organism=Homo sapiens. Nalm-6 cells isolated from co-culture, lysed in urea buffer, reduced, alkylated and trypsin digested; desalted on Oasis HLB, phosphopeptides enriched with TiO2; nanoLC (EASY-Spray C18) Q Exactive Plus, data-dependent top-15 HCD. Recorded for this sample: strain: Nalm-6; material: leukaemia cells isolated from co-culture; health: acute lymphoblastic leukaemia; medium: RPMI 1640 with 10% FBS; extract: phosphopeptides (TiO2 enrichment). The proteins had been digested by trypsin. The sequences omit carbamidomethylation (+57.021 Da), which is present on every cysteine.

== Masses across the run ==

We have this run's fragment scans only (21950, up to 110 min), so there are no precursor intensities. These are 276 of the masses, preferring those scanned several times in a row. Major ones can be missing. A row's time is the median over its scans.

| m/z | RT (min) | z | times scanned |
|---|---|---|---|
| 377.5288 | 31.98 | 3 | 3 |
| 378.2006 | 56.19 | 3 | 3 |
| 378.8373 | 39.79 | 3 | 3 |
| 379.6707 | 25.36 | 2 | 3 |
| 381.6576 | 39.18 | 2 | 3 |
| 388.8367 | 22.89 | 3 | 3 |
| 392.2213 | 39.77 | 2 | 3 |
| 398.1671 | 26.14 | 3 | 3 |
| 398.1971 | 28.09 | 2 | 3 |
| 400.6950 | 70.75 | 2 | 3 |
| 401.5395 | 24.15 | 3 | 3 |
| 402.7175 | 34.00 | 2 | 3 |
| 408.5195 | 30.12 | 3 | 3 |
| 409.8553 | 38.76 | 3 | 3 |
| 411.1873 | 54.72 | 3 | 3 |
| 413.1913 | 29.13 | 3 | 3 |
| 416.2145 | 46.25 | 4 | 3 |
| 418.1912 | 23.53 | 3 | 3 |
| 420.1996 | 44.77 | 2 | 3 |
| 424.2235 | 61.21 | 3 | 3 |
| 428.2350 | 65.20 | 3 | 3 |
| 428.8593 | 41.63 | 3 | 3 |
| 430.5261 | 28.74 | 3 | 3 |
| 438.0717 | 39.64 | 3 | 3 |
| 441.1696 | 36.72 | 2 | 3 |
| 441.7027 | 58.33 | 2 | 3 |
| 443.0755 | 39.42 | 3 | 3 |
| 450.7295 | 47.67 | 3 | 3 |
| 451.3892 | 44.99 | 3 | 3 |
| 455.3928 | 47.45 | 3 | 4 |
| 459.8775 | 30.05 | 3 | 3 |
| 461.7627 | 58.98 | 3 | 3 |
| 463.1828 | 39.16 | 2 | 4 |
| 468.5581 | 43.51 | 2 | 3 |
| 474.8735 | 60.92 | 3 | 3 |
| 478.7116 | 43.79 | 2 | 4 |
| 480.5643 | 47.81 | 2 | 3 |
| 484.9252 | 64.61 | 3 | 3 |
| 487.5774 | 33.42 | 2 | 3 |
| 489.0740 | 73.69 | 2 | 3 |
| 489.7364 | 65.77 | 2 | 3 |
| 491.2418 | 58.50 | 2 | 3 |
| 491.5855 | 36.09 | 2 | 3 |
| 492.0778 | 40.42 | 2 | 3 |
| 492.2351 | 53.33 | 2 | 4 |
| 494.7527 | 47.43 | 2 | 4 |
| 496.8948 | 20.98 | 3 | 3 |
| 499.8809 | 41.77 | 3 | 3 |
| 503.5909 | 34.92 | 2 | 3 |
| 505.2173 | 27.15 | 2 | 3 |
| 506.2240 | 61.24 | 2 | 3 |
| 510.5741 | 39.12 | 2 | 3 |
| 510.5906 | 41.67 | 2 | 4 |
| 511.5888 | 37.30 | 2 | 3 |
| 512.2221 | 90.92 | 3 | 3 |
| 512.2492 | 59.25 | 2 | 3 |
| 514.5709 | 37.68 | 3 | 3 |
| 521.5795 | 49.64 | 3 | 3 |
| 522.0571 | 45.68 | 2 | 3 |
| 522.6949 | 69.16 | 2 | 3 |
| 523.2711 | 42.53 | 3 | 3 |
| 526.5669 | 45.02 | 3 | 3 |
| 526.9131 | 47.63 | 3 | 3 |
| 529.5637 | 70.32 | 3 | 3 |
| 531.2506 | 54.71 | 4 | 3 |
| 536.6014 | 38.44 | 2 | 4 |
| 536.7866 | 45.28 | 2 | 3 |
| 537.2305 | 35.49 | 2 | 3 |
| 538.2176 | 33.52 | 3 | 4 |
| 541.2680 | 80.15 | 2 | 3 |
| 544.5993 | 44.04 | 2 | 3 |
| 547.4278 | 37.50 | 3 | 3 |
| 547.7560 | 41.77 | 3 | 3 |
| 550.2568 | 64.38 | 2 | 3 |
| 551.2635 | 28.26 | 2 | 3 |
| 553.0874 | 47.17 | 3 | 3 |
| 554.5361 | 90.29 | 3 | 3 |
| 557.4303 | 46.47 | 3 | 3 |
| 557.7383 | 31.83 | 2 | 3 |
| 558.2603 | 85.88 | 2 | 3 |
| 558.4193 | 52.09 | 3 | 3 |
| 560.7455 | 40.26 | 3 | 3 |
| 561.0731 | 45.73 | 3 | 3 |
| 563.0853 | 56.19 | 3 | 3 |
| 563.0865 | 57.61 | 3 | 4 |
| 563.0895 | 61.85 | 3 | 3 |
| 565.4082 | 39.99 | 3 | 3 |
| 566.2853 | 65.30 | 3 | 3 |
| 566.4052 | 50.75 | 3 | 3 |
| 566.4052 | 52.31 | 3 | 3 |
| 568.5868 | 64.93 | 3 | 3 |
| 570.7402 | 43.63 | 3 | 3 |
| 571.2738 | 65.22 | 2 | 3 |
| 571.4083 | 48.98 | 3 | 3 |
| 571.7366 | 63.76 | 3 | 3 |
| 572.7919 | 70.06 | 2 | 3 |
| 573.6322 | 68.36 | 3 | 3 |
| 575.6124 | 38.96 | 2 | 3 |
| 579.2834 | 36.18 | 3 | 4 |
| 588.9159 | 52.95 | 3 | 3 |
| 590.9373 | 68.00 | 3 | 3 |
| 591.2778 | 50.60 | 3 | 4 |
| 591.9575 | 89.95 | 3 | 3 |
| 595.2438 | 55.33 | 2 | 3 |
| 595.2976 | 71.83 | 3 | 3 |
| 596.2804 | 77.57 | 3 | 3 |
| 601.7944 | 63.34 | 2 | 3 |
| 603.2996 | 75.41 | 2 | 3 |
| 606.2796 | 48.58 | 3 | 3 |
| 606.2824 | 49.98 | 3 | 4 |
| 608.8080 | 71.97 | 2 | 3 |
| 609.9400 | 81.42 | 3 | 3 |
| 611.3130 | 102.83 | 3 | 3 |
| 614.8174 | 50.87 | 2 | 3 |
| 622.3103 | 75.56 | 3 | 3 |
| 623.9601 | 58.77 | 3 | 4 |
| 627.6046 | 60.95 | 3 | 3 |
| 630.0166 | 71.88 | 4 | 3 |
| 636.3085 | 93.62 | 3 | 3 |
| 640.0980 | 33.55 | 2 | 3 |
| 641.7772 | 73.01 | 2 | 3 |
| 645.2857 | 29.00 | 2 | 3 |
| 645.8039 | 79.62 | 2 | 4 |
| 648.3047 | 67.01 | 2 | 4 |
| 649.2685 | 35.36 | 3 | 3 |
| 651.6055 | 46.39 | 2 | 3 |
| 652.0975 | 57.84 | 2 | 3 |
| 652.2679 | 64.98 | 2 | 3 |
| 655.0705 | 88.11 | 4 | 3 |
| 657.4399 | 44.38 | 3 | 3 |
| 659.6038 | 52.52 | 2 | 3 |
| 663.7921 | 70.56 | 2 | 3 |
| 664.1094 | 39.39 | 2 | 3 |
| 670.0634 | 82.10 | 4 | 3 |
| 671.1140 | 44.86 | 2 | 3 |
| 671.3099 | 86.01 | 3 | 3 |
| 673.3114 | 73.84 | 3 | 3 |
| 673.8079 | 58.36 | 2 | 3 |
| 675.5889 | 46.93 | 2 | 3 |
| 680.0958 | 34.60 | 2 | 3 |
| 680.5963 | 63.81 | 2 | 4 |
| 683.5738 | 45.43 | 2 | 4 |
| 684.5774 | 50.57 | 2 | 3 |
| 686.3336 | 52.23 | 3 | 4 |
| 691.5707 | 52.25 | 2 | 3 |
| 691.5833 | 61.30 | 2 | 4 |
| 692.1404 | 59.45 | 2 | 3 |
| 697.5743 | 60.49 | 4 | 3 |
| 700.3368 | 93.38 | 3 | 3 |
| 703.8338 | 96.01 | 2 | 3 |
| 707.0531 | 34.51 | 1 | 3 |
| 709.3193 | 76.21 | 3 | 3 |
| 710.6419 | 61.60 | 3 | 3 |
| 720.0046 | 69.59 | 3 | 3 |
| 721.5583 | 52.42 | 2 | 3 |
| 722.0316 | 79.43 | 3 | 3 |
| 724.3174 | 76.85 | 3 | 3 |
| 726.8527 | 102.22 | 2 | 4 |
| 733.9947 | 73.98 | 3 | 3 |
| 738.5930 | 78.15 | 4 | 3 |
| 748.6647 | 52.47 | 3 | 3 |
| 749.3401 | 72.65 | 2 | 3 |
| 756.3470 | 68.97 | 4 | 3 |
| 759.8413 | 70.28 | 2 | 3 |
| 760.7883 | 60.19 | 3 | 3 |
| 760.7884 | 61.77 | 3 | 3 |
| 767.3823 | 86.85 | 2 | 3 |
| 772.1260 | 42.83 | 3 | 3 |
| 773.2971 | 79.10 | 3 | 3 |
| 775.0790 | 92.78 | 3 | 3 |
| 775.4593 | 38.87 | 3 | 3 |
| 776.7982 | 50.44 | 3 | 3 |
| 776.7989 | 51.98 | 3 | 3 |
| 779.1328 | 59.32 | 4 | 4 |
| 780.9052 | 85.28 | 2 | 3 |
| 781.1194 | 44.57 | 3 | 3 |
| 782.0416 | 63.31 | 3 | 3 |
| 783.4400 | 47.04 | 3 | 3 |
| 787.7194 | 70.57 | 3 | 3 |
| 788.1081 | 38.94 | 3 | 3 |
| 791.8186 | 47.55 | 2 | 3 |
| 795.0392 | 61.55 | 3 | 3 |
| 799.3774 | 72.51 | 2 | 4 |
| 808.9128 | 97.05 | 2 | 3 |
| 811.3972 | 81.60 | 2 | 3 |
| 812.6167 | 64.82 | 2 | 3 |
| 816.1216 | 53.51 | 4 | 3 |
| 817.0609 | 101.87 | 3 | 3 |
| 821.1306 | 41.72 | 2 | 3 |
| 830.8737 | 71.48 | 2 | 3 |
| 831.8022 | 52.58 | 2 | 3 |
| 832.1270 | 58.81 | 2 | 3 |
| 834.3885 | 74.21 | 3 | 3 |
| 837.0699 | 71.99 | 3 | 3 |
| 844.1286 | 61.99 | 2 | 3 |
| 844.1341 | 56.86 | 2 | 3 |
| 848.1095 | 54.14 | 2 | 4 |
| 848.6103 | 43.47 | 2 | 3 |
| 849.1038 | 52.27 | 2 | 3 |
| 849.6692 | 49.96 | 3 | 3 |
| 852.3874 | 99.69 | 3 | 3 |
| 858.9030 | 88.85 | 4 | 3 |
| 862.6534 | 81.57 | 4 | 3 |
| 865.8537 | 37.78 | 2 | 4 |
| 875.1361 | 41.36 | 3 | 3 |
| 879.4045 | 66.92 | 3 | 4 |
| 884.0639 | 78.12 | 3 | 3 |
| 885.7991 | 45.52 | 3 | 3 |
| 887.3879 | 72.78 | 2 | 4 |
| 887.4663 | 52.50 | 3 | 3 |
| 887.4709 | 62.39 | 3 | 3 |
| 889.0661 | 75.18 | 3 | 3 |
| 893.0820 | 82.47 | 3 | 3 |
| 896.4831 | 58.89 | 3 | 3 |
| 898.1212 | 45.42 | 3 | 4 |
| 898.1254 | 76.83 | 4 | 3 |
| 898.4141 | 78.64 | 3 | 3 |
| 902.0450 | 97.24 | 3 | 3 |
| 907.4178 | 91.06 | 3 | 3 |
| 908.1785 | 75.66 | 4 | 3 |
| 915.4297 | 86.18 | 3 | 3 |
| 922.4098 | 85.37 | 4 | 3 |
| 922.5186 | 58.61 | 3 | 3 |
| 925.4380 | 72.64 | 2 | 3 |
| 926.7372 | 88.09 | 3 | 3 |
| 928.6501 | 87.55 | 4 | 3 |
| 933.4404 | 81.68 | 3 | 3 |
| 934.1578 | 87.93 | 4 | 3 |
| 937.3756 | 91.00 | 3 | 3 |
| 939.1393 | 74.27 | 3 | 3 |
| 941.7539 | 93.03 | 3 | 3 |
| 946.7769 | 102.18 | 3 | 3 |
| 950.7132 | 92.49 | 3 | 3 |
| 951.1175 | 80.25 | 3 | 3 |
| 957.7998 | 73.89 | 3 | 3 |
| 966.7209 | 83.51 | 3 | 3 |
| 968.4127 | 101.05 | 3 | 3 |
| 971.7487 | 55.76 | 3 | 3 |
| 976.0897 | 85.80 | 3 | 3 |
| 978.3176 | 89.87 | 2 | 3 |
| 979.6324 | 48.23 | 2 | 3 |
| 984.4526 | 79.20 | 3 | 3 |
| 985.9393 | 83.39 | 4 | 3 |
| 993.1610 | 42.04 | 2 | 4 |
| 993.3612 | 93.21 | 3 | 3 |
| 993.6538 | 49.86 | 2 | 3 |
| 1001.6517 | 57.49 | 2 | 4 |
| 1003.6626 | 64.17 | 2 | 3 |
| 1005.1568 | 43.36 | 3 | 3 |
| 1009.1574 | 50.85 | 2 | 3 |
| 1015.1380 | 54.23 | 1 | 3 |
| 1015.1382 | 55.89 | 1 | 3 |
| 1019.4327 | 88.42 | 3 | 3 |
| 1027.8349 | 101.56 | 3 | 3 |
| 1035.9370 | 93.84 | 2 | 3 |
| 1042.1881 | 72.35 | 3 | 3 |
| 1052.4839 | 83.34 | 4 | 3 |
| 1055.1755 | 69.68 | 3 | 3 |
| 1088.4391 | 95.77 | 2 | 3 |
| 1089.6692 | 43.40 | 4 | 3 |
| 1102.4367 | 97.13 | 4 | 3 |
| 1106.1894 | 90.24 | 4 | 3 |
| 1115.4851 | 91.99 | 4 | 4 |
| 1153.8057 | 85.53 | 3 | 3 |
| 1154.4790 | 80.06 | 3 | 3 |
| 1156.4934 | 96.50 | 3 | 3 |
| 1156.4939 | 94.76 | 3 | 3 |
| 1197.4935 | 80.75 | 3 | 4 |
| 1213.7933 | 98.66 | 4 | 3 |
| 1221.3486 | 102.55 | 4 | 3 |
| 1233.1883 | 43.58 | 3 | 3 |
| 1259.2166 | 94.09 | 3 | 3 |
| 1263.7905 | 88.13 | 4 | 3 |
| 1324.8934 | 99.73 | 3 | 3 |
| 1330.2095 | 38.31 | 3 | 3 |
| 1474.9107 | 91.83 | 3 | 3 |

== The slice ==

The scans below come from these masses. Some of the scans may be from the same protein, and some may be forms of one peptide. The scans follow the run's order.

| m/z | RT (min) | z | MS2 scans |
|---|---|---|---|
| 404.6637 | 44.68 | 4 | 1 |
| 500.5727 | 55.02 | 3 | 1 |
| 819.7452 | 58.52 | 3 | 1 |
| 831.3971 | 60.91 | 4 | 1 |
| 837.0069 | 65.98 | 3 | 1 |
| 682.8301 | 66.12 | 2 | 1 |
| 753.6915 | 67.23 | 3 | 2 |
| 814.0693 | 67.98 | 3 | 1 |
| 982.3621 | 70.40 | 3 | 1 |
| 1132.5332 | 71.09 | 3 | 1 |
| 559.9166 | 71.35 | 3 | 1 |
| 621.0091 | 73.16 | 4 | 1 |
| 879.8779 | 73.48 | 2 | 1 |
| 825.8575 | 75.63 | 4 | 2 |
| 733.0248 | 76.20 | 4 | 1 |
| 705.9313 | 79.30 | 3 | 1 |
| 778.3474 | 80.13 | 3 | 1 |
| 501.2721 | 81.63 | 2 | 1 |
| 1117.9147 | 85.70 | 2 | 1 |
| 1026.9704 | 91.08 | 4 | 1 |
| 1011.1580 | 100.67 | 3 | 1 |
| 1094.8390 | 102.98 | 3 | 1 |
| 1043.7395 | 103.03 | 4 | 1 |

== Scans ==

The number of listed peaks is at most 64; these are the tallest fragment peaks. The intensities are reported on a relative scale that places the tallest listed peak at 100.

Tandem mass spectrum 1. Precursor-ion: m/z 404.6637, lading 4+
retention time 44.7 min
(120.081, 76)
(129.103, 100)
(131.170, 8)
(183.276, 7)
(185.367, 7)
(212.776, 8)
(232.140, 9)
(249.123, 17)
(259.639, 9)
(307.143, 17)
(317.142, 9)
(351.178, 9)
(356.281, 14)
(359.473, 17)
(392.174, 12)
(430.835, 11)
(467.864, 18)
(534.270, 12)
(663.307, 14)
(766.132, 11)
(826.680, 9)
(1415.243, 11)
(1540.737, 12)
Suggested sequence: unknown

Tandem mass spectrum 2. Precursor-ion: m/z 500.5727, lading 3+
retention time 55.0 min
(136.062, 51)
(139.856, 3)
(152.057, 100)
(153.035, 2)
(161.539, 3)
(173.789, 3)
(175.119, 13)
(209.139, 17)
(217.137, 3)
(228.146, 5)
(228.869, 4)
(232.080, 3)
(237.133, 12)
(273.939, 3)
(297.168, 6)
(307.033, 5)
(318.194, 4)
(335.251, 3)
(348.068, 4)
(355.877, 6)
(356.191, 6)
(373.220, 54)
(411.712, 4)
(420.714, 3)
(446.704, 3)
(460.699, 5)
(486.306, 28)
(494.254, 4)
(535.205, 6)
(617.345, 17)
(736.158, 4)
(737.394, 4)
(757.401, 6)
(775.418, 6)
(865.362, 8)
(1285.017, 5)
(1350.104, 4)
Suggested sequence: RAS[Phospho]GTTAGTMLPTR
Assignment confidence: likely, 80%
Lower-ranked matches: RASGTT[Phospho]AGTMLPTR (long shot, 10%); RASGT[Phospho]TAGTMLPTR (long shot, 10%)
Localization is not certain.
Peaks accounted for under the best match:
mz,ion
175.119,y1+
228.146,b2+
297.168,b3-H3PO4+
356.191,y3-NH3+
373.220,y3+
486.306,y4+
535.205,b5-H2O+
617.345,y5+
757.401,y7-H2O+
775.418,y7+
865.362,b9-H2O+

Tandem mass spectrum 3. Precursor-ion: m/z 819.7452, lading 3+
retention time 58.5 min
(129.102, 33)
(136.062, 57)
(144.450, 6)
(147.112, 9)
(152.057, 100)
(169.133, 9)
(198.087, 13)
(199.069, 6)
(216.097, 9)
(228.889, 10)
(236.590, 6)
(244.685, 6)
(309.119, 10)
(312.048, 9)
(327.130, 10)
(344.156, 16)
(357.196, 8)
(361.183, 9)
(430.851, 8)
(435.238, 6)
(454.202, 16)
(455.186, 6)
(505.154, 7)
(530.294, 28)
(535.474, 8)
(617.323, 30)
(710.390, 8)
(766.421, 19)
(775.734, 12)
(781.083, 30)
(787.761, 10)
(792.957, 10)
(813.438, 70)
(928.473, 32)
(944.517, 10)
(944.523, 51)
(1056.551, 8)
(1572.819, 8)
Suggested sequence: QSQQPMKPIS[Phospho]PVKDPVSPASQK
Assignment confidence: very likely, 90%
Lower-ranked matches: none found
Peaks accounted for:
mz,ion
129.102,y1-H2O+
147.112,y1+
198.087,b2-H2O+
199.069,b2-NH3+
216.097,b2+
327.130,b3-NH3+
344.156,b3+
357.196,internal PMK
454.202,b4-H2O+
455.186,b4-NH3+
530.294,y5+
617.323,y6+
766.421,y15-H3PO4++
813.438,y8+
928.473,y9+
944.523,y18-H3PO4++
1056.551,y10+

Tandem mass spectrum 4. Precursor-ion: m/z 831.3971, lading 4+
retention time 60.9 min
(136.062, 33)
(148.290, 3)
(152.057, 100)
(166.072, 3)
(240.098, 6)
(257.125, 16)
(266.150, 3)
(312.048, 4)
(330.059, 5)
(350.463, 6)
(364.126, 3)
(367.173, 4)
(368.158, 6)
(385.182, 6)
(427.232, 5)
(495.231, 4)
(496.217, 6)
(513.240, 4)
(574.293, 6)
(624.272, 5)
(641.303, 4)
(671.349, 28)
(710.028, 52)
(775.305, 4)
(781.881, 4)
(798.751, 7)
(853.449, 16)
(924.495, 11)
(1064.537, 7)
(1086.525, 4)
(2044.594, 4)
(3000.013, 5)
Suggested sequence: QQQQQQQQQQQQQQHSAVLALS[Phospho]PSQSPR
Assignment confidence: very likely, 90%
Lower-ranked matches: none found
Peaks accounted for:
mz,ion
240.098,b2-NH3+
257.125,b2+
367.173,b3-H2O+
368.158,b3-NH3+
385.182,b3+
427.232,y8-H3PO4++
495.231,b4-H2O+
496.217,b4-NH3+
513.240,b4+
574.293,y5+
624.272,b5-NH3+
641.303,b5+
671.349,y6+
853.449,y8-H3PO4+
924.495,y9-H3PO4+

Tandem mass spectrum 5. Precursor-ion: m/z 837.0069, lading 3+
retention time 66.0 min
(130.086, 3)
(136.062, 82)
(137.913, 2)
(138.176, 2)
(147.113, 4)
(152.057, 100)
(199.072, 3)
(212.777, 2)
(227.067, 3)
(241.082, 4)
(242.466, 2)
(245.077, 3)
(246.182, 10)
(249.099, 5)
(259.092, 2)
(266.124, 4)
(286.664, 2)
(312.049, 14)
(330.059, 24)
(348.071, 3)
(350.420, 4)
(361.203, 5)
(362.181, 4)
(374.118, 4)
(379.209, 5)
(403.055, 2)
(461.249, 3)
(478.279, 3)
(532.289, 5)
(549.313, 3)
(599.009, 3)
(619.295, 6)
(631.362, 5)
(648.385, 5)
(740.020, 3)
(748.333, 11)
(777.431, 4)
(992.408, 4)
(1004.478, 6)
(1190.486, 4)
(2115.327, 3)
Suggested sequence: QHLVAVEEDAES[Phospho]EDEEEEDVK
Assignment confidence: near certain, 99%
Lower-ranked matches: none found
Peaks accounted for:
mz,ion
130.086,y1-NH3+
147.113,y1+
246.182,y2+
249.099,b2-NH3+
266.124,b2+
361.203,y3+
362.181,b3-NH3+
374.118,internal EED
379.209,b3+
461.249,b4-NH3+
478.279,b4+
532.289,b5-NH3+
549.313,b5+
619.295,y5+
631.362,b6-NH3+
648.385,b6+
748.333,y6+
777.431,b7+
992.408,y8+
1004.478,b9-NH3+
1190.486,y10-H3PO4+

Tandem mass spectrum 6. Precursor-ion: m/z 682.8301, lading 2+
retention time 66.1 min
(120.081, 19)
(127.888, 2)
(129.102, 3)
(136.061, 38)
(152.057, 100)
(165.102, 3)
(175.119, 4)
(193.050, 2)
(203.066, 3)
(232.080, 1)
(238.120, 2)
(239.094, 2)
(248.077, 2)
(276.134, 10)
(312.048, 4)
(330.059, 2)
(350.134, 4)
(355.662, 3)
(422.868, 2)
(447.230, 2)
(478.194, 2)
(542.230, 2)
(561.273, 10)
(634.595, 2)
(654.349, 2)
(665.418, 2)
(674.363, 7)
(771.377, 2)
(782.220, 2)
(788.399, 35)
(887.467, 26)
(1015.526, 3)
Suggested sequence: SDFQVNLNNASR
Assignment confidence: near certain, 99%
Lower-ranked matches: none found
Peaks accounted for:
mz,ion
120.081,imm. F
175.119,y1+
203.066,b2+
350.134,b3+
447.230,y4+
478.194,b4+
561.273,y5+
674.363,y6+
771.377,y7-NH3+
788.399,y7+
887.467,y8+
1015.526,y9+

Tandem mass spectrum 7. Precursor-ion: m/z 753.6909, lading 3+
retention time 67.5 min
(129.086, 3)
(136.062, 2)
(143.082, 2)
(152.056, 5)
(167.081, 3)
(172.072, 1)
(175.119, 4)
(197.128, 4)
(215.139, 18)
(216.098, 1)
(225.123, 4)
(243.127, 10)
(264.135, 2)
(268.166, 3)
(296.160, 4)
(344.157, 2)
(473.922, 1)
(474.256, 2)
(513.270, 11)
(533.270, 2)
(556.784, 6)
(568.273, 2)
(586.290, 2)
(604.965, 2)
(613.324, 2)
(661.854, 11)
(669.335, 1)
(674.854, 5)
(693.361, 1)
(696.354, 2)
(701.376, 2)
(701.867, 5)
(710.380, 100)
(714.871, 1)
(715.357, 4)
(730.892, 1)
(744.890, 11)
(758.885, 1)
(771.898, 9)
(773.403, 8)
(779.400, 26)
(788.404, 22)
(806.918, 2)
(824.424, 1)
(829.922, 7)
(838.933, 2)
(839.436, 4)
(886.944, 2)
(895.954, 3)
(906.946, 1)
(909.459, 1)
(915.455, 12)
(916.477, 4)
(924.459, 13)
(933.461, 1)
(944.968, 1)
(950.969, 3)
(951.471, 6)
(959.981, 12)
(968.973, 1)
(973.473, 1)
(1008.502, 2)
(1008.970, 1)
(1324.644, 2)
Suggested sequence: ELAGNTSS[Phospho]PPLSPGRPSPMQR
Assignment confidence: near certain, 98%
Lower-ranked matches: none found
Peaks accounted for:
mz,ion
172.072,internal GN
175.119,y1+
215.139,a2+
216.098,internal NT
225.123,b2-H2O+
296.160,b3-H2O+
344.157,internal AGNT
513.270,y9++
556.784,y10++
568.273,b6-H2O+
613.324,y11++
661.854,y12++
701.376,y13-H2O++
701.867,y13-NH3++
710.380,y13++
715.357,y6+
744.890,y14-H3PO4++
788.404,y15-H3PO4++
838.933,y16-H3PO4++
839.436,y16-H3PO4++ 13C
895.954,y17-H3PO4++
924.459,y18-H3PO4++
959.981,y19-H3PO4++
1008.502,y9-NH3+
1008.970,y19++

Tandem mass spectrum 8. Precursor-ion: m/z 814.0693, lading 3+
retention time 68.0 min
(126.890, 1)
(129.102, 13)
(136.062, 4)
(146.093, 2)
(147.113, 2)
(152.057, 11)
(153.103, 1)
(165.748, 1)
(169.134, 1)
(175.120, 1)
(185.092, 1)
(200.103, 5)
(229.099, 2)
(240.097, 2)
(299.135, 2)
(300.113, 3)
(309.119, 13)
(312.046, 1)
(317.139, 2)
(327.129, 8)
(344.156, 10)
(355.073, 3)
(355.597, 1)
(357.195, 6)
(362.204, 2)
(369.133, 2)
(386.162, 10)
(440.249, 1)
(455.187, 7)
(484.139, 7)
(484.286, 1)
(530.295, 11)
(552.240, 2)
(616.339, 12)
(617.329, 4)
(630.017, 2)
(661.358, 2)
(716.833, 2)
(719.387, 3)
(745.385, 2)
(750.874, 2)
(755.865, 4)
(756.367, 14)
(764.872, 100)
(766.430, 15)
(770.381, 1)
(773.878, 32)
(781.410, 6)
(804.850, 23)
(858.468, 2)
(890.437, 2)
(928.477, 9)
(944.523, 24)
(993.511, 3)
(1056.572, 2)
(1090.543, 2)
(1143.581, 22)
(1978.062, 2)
Relative to scan 3, the neutral mass is about 17.03 Da lighter. Shared peaks include scan 3's y1+, y5+, y6+, y9+ and y10+. Moved by the same mass: scan 3's b3+ to 327.129.
Suggested sequence: [Gln->pyro-Glu]-QSQQPMKPIS[Phospho]PVKDPVSPASQK
Assignment confidence: near certain, 99%
Lower-ranked matches: none found
Peaks accounted for:
mz,ion
129.102,y1-H2O+
147.113,y1+
299.135,a3+
309.119,b3-H2O+
327.129,b3+
344.156,internal SQQ
357.195,internal PMK
362.204,y3+
440.249,internal PVKD
455.187,b4+
530.295,y5+
552.240,b5+
617.329,y6+
661.358,y13-H3PO4++
766.430,y15-H3PO4++
781.410,precursor-H3PO4+++
928.477,y9+
944.523,y18-H3PO4++
993.511,y18++
1056.572,y10+
1090.543,b10-H3PO4+

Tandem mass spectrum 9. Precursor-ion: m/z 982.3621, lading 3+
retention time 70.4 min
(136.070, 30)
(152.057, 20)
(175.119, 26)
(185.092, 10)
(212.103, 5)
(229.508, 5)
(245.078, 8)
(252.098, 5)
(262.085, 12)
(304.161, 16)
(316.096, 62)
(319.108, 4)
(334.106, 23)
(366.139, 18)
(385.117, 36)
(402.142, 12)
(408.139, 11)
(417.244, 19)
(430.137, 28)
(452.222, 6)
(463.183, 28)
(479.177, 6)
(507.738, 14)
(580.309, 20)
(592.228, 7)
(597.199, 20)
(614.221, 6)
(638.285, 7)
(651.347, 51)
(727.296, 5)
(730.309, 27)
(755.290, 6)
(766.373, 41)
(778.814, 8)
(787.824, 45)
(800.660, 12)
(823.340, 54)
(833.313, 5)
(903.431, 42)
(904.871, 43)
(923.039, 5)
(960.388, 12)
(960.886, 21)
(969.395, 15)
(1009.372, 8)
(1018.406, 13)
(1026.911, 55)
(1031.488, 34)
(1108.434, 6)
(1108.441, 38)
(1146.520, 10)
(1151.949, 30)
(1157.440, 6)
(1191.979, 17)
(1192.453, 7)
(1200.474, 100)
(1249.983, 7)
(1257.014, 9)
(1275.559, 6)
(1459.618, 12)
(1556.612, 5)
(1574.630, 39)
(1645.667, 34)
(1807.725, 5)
Suggested sequence: EGM[Oxidation]NPSYDEYADS[Phospho]DEDQHDAYLER
Assignment confidence: near certain, 99%
Lower-ranked matches: none found
Peaks accounted for:
mz,ion
175.119,y1+
185.092,internal PS
212.103,internal NP
245.078,internal DE
262.085,internal M[Oxidation]N
304.161,y2+
316.096,b3-H2O+
319.108,internal GM[Oxidation]N
334.106,b3+
408.139,internal YDE
417.244,y3+
430.137,b4-H2O+
452.222,y7++
463.183,internal PSYD
479.177,internal DEYA
507.738,y8-NH3++
580.309,y4+
592.228,internal PSYDE
614.221,b6-H2O+
638.285,y10++
651.347,y5+
730.309,y12-H3PO4++
755.290,internal PSYDEY
766.373,y6+
787.824,y13-H3PO4++
823.340,y14-H3PO4++
903.431,y7+
904.871,y15-H3PO4++
969.395,y16-H3PO4++
1009.372,y16-H2O++
1026.911,y17-H3PO4++
1031.488,y8+
1108.441,y18-H3PO4++
1146.520,y9+
1151.949,y19-H3PO4++
1157.440,y18++
1200.474,y20-H3PO4++
1275.559,y10+
1459.618,y12-H3PO4+
1574.630,y13-H3PO4+
1645.667,y14-H3PO4+

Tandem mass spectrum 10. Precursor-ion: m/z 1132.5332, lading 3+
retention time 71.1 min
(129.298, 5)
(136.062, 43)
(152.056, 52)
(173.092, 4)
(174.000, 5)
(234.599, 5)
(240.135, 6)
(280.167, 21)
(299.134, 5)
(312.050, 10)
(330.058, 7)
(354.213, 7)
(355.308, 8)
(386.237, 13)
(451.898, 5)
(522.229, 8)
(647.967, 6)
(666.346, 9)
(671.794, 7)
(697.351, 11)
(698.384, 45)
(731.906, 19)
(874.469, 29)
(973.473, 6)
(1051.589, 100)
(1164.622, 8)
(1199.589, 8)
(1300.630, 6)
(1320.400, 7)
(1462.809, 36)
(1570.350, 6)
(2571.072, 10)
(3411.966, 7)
Suggested sequence: ATSPLCTSTASMVSSS[Phospho]PSTPSNIPQKPSQPAAK
Assignment confidence: long shot, 20%
Lower-ranked matches: ATS[Phospho]PLCTSTASMVSSSPSTPSNIPQKPSQPAAK (long shot, 15%); ATSPLCTSTASMVSS[Phospho]SPSTPSNIPQKPSQPAAK (long shot, 5%); ATSPLCTSTASMVS[Phospho]SSPSTPSNIPQKPSQPAAK (long shot, 5%)
Localization is not certain.
Peaks accounted for under the best match:
mz,ion
173.092,b2+
240.135,internal PAA
299.134,internal PSN
354.213,internal PQK
386.237,y4+
698.384,y7+
731.906,y14++
874.469,y17++
1051.589,y10+
1300.630,b26-H3PO4++
1462.809,y14+

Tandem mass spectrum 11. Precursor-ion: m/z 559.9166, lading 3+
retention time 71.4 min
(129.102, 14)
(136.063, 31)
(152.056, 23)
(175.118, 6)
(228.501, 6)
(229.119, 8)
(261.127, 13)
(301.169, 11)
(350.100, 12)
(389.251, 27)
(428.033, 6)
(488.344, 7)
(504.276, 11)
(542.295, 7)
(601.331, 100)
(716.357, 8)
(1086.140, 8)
Suggested sequence: SKSDSY[Phospho]TLDPDTLR
Assignment confidence: long shot, 20%
Lower-ranked matches: SKSDS[Phospho]YTLDPDTLR (long shot, 20%); SKS[Phospho]DSYTLDPDTLR (long shot, 20%); S[Phospho]KSDSYTLDPDTLR (long shot, 15%)
Localization is not certain.
Peaks accounted for under the best match:
mz,ion
175.118,y1+
229.119,internal LD
301.169,y5++
389.251,y3+
504.276,y4+
601.331,y5+
716.357,y6+

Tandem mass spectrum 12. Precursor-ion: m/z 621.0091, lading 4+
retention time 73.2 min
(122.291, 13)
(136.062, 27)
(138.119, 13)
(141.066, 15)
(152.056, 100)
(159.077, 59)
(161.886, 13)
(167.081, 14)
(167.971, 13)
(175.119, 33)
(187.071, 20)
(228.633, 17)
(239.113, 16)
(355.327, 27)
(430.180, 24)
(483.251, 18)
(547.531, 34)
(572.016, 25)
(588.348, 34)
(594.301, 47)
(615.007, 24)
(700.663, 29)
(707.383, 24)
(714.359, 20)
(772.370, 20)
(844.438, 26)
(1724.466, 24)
Suggested sequence: GELS[Phospho]RS[Phospho]PS[Phospho]PFTHTHLAQGYR
Assignment confidence: likely, 75%
Lower-ranked matches: none found
Peaks accounted for:
mz,ion
159.077,a2+
175.119,y1+
187.071,b2+
594.301,y5+
707.383,y6+
714.359,y12++
844.438,y7+

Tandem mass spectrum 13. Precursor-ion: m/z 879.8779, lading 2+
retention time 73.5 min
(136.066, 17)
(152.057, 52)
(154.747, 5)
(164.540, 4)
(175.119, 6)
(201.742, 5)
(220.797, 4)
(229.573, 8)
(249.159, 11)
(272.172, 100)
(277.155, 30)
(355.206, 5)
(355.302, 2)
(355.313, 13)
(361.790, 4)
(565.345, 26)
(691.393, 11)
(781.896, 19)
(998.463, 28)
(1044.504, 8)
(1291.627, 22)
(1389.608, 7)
Suggested sequence: IYLESEHGS[Phospho]PLT[Phospho]PR
Assignment confidence: likely, 75%
Lower-ranked matches: IYLES[Phospho]EHGSPLT[Phospho]PR (long shot, 15%)
Localization is not certain.
Peaks accounted for under the best match:
mz,ion
175.119,y1+
249.159,a2+
272.172,y2+
277.155,b2+
355.206,y3-H3PO4+
565.345,y5-H3PO4+
998.463,b9-H3PO4+
1389.608,b12-H3PO4+

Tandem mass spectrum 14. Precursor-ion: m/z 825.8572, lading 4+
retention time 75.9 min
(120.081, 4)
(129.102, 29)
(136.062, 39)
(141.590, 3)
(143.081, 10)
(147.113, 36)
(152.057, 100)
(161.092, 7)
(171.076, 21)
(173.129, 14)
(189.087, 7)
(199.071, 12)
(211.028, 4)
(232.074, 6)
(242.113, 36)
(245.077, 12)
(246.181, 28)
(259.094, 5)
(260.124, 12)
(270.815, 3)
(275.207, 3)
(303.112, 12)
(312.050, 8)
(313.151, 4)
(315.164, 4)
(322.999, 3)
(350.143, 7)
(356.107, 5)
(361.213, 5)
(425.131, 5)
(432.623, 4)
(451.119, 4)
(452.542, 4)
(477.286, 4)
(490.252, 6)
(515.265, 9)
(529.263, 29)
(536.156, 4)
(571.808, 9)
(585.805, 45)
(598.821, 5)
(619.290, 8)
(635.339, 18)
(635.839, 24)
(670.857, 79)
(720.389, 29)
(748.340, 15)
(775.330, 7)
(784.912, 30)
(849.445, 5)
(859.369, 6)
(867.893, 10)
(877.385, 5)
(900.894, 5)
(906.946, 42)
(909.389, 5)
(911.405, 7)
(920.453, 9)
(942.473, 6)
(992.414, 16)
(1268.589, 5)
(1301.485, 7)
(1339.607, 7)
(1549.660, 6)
Relative to scan 5, the neutral mass is about 791.40 Da heavier. Shared peaks include that scan's y1+, y2+, y3+, y5+, y6+ and y8+.
Suggested sequence: GSGPVHISGQHLVAVEEDAES[Phospho]EDEEEEDVK
Assignment confidence: near certain, 99%
Lower-ranked matches: none found
Peaks accounted for:
mz,ion
129.102,y1-H2O+
147.113,y1+
242.113,internal SGP
245.077,internal ED
246.181,y2+
259.094,internal EE
361.213,y3+
490.252,y4+
529.263,b11++
585.805,b12++
619.290,y5+
635.339,b13++
635.839,b13++ 13C
670.857,b14++
720.389,b15++
748.340,y6+
784.912,b16++
849.445,b17++
859.369,y7-H2O+
877.385,y7+
906.946,b18++
920.453,b10+
942.473,b19++
992.414,y8+

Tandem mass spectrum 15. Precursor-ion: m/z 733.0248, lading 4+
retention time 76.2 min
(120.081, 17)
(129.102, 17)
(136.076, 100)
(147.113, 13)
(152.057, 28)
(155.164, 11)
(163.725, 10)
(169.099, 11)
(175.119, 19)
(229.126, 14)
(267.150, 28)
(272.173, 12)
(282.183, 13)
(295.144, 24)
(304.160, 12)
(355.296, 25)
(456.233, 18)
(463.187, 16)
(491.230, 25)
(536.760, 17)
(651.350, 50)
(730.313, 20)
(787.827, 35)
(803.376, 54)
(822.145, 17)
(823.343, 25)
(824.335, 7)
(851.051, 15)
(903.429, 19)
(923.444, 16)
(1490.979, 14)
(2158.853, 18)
Relative to scan 9, this peptide measures about 15.99 Da lighter. Shared peaks include that scan's y1+, y2+, y5+ and y7+.
Suggested sequence: EGMNPSYDEYADS[Phospho]DEDQHDAYLER
Assignment confidence: very likely, 90%
Lower-ranked matches: none found
Peaks accounted for:
mz,ion
136.076,imm. Y
175.119,y1+
304.160,y2+
651.350,y5+
730.313,y12-H3PO4++
787.827,y13-H3PO4++
823.343,y14-H3PO4++
903.429,y7+

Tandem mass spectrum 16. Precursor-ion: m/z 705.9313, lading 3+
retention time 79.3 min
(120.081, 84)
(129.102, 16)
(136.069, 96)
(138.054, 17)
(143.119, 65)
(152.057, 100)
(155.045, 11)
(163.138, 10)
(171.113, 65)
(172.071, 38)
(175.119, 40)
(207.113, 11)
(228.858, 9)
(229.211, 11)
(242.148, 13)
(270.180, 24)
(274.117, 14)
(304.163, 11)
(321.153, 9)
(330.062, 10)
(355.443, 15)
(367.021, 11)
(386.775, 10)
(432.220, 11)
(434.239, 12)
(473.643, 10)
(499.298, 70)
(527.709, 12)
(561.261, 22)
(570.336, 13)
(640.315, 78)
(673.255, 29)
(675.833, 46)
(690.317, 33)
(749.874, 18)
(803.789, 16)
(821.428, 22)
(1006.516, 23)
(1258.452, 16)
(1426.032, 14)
Suggested sequence: GLVAAYSGES[Phospho]DS[Phospho]EEEQER
Assignment confidence: toss-up, 40%
Lower-ranked matches: GLVAAYS[Phospho]GESDS[Phospho]EEEQER (long shot, 30%); GLVAAYS[Phospho]GES[Phospho]DSEEEQER (long shot, 15%)
Localization is not certain.
Peaks accounted for under the best match:
mz,ion
143.119,a2+
171.113,b2+
175.119,y1+
242.148,internal VAA
270.180,b3+
304.163,y2+
432.220,y3+
561.261,y4+
803.789,y13-H3PO4++

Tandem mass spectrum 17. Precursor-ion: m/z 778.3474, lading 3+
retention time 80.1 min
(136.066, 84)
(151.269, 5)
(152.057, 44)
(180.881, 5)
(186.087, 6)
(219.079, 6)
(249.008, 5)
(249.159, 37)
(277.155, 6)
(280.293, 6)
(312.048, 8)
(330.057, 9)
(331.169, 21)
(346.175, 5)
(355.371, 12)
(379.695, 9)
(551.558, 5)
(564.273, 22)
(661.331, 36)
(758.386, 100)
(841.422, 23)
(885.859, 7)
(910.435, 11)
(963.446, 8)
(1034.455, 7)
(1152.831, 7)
Suggested sequence: YLSMSQGAVANANST[Phospho]PPPYER
Assignment confidence: likely, 80%
Lower-ranked matches: YLSMSQGAVANANS[Phospho]TPPPYER (long shot, 5%)
Localization is not certain.
Peaks accounted for under the best match:
mz,ion
186.087,internal QG
219.079,internal SM
249.159,a2+
277.155,b2+
331.169,y5++
346.175,b3-H2O+
379.695,y6++
564.273,y4+
661.331,y5+
758.386,y6+
841.422,y7-H3PO4+

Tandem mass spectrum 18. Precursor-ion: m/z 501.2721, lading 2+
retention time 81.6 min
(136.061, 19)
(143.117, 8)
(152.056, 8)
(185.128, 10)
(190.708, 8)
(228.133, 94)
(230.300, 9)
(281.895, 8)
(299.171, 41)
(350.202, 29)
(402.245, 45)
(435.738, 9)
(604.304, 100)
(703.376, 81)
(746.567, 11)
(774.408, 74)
Suggested sequence: NLAVDARN[Deamidated]K
Assignment confidence: toss-up, 45%
Lower-ranked matches: NLAVDAR[Deamidated]NK (long shot, 20%)
Localization is not certain.
Peaks accounted for under the best match:
mz,ion
185.128,internal LA
228.133,b2+
299.171,b3+
435.738,y8-NH3++
604.304,y5+
703.376,y6+
774.408,y7+

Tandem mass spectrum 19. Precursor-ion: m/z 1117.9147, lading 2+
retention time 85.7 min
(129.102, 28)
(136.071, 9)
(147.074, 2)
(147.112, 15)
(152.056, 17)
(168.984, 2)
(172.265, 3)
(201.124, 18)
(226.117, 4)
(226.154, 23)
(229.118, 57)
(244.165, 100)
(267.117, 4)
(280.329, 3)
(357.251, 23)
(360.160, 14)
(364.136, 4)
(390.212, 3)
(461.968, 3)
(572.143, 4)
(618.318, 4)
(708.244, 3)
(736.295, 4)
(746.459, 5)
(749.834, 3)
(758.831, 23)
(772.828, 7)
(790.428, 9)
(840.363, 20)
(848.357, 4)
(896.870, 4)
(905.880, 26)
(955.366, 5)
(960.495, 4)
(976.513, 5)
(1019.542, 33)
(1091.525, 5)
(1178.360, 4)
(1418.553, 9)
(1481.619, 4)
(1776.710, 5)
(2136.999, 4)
Suggested sequence: VEMYS[Phospho]GS[Phospho]DDDDDFNKLPK
Assignment confidence: toss-up, 45%
Lower-ranked matches: VEMY[Phospho]SGS[Phospho]DDDDDFNKLPK (long shot, 25%); VEMY[Phospho]S[Phospho]GSDDDDDFNKLPK (long shot, 15%)
Localization is not certain.
Peaks accounted for under the best match:
mz,ion
129.102,y1-H2O+
147.112,y1+
201.124,a2+
226.154,y2-H2O+
229.118,b2+
244.165,y2+
357.251,y3+
360.160,b3+
390.212,internal FNK
736.295,y12-NH3++
746.459,y6+
976.513,y8+
1091.525,y9+

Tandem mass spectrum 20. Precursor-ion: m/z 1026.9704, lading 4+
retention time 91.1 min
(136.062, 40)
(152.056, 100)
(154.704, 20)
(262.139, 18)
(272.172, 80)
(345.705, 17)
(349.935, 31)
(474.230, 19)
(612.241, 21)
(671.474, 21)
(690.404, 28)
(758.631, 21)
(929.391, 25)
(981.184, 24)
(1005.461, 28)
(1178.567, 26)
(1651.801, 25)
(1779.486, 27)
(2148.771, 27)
Suggested sequence: none found

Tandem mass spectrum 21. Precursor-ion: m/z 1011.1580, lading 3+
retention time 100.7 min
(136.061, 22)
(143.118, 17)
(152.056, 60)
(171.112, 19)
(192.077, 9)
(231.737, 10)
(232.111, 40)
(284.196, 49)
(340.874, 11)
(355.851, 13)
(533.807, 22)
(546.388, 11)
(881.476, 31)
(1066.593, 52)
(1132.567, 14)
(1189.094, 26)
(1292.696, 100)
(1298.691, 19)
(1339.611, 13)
Suggested sequence: GLLASDLNTDGDMRVT[Phospho]PEPGAGPTQGLLR
Assignment confidence: very likely, 90%
Lower-ranked matches: none found
Peaks accounted for:
mz,ion
143.118,a2+
171.112,b2+
284.196,b3+
533.807,y11++
881.476,y17-H3PO4++
1066.593,y11+
1132.567,y22-H3PO4++
1189.094,y23-H3PO4++
1292.696,y13+

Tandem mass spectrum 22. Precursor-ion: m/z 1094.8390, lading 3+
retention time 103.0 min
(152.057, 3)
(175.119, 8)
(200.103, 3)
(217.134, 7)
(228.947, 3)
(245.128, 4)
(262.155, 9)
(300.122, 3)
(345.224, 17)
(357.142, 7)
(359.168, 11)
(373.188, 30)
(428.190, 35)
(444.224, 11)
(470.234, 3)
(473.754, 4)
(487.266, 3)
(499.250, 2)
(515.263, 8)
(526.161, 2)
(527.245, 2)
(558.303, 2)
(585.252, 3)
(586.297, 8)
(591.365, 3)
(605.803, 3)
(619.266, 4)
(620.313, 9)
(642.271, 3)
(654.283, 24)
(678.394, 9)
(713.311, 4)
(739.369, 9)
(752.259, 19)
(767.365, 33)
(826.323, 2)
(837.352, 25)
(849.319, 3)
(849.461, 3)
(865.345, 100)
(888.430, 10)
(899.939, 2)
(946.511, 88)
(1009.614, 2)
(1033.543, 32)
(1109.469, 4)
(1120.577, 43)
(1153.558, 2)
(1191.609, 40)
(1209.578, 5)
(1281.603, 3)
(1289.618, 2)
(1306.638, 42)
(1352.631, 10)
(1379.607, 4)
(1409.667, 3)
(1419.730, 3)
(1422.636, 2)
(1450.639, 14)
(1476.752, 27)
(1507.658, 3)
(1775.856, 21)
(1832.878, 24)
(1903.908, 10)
Suggested sequence: RSDS[Phospho]PEIPFQAAAGPSDGLDASSPGNSFVGLR
Assignment confidence: near certain, 98%
Lower-ranked matches: none found
Peaks accounted for:
mz,ion
175.119,y1+
200.103,internal QA
217.134,internal PF-CO
245.128,internal PF
300.122,internal PSD
345.224,y3+
357.142,internal GPSD
359.168,b3+
373.188,internal PFQ
428.190,b4-H3PO4+
444.224,internal PFQA
473.754,y9++
515.263,internal PFQAA
526.161,b4+
585.252,internal PSDGLD
586.297,internal PFQAAA
591.365,y5+
605.803,b11-H3PO4++
619.266,b10++
654.283,b6-H3PO4+
678.394,y6+
752.259,b6+
767.365,b7-H3PO4+
837.352,a7+
849.461,y8+
865.345,b7+
888.430,y18++
946.511,y9+
1033.543,y10+
1109.469,b9+
1120.577,y11+
1191.609,y12+
1209.578,y25++
1289.618,y13-NH3+
1306.638,y13+
1379.607,b12+
1409.667,b14-H3PO4+
1419.730,y14+
1422.636,a13+
1450.639,b13+
1476.752,y15+
1507.658,b14+
1775.856,y18+
1832.878,y19+
1903.908,y20+

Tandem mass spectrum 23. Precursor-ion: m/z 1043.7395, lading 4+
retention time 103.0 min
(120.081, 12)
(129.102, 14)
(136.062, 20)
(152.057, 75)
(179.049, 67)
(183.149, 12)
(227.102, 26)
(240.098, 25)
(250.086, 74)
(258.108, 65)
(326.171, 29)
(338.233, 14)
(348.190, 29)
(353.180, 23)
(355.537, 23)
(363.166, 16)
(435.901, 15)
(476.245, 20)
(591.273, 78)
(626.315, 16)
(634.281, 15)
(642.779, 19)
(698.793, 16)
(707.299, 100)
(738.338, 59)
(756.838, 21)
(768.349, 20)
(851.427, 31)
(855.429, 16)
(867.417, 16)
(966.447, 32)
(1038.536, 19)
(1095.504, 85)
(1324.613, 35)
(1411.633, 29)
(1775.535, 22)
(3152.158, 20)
Suggested sequence: EQLSAQELM[Oxidation]ESGLQIQKS[Phospho]PEPEVLSTQEDLFDQSNK
Assignment confidence: toss-up, 60%
Lower-ranked matches: EQLS[Phospho]AQELM[Oxidation]ESGLQIQKSPEPEVLSTQEDLFDQSNK (long shot, 15%); EQLSAQELM[Oxidation]ES[Phospho]GLQIQKSPEPEVLSTQEDLFDQSNK (long shot, 15%)
Localization is not certain.
Peaks accounted for under the best match:
mz,ion
120.081,imm. F
129.102,y1-H2O+
227.102,internal PE
240.098,b2-H2O+
258.108,b2+
326.171,internal PEV
348.190,y3+
353.180,b3-H2O+
476.245,y4+
591.273,y5+
738.338,y6+
768.349,b7-H2O+
851.427,y7+
966.447,y8+
1095.504,y9+
1324.613,y11+
1411.633,y12+

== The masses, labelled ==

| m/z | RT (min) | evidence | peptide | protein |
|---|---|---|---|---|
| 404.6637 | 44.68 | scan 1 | unknown | - |
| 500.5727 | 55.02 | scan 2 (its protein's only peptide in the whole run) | RAS[Phospho]GTTAGTMLPTR (site uncertain) | DGKZ (rests on one peptide) |
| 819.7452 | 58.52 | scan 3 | QSQQPMKPIS[Phospho]PVKDPVSPASQK | TP53BP1 |
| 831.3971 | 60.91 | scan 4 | QQQQQQQQQQQQQQHSAVLALS[Phospho]PSQSPR | KMT2D |
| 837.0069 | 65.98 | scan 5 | QHLVAVEEDAES[Phospho]EDEEEEDVK | NPM1 |
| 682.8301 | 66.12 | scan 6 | SDFQVNLNNASR | CTNND1 |
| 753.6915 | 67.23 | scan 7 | ELAGNTSS[Phospho]PPLSPGRPSPMQR | BCL11A |
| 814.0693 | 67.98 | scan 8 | [Gln->pyro-Glu]-QSQQPMKPIS[Phospho]PVKDPVSPASQK | TP53BP1 |
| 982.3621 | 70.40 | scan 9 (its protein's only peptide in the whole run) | EGM[Oxidation]NPSYDEYADS[Phospho]DEDQHDAYLER | SSRP1 (rests on one peptide) |
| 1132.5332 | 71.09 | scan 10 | ATSPLCTSTASMVSSS[Phospho]PSTPSNIPQKPSQPAAK (only a guess) | CLIP1, if the peptide is right |
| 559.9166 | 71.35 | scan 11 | SKSDSY[Phospho]TLDPDTLR (only a guess) | MYCBP2, if the peptide is right |
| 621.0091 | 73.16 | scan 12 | GELS[Phospho]RS[Phospho]PS[Phospho]PFTHTHLAQGYR (uncertain) | BRCA1, if the peptide is right |
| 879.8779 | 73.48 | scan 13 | IYLESEHGS[Phospho]PLT[Phospho]PR (site uncertain) | BCL11A |
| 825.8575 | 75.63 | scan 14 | GSGPVHISGQHLVAVEEDAES[Phospho]EDEEEEDVK | NPM1 |
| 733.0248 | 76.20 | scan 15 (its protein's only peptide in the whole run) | EGMNPSYDEYADS[Phospho]DEDQHDAYLER | SSRP1 (rests on one peptide) |
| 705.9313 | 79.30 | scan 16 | GLVAAYSGES[Phospho]DS[Phospho]EEEQER (only a guess) | RBM10 (or a close relative), if the peptide is right |
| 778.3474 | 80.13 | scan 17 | YLSMSQGAVANANST[Phospho]PPPYER (site uncertain) | RBM14 |
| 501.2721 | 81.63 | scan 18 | NLAVDARN[Deamidated]K (only a guess) | CTNND1, if the peptide is right |
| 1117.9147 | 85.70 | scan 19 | VEMYS[Phospho]GS[Phospho]DDDDDFNKLPK (site uncertain) | EIF5B |
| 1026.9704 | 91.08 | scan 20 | unknown | - |
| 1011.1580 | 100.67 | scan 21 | GLLASDLNTDGDMRVT[Phospho]PEPGAGPTQGLLR | GATAD2A |
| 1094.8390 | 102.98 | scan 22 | RSDS[Phospho]PEIPFQAAAGPSDGLDASSPGNSFVGLR | TP53BP1 |
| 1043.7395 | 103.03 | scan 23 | EQLSAQELM[Oxidation]ESGLQIQKS[Phospho]PEPEVLSTQEDLFDQSNK (site uncertain) | TP53BP1 |

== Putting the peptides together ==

- Scans 3, 8, 22 and 23: 3 peptides of TP53-binding protein 1 (TP53BP1, Q12888). These scans cover residues 277-312, 1085-1106 and 1459-1490 of its 1972 residues.
- Scans 5 and 14: 2 peptides of Nucleophosmin (NPM1, P06748). These scans cover residues 105-134 of its 294 residues.
- Scans 7 and 13: 2 peptides of BCL11 transcription factor A (BCL11A, Q9H165). These scans cover residues 197-210 and 321-341 of its 835 residues.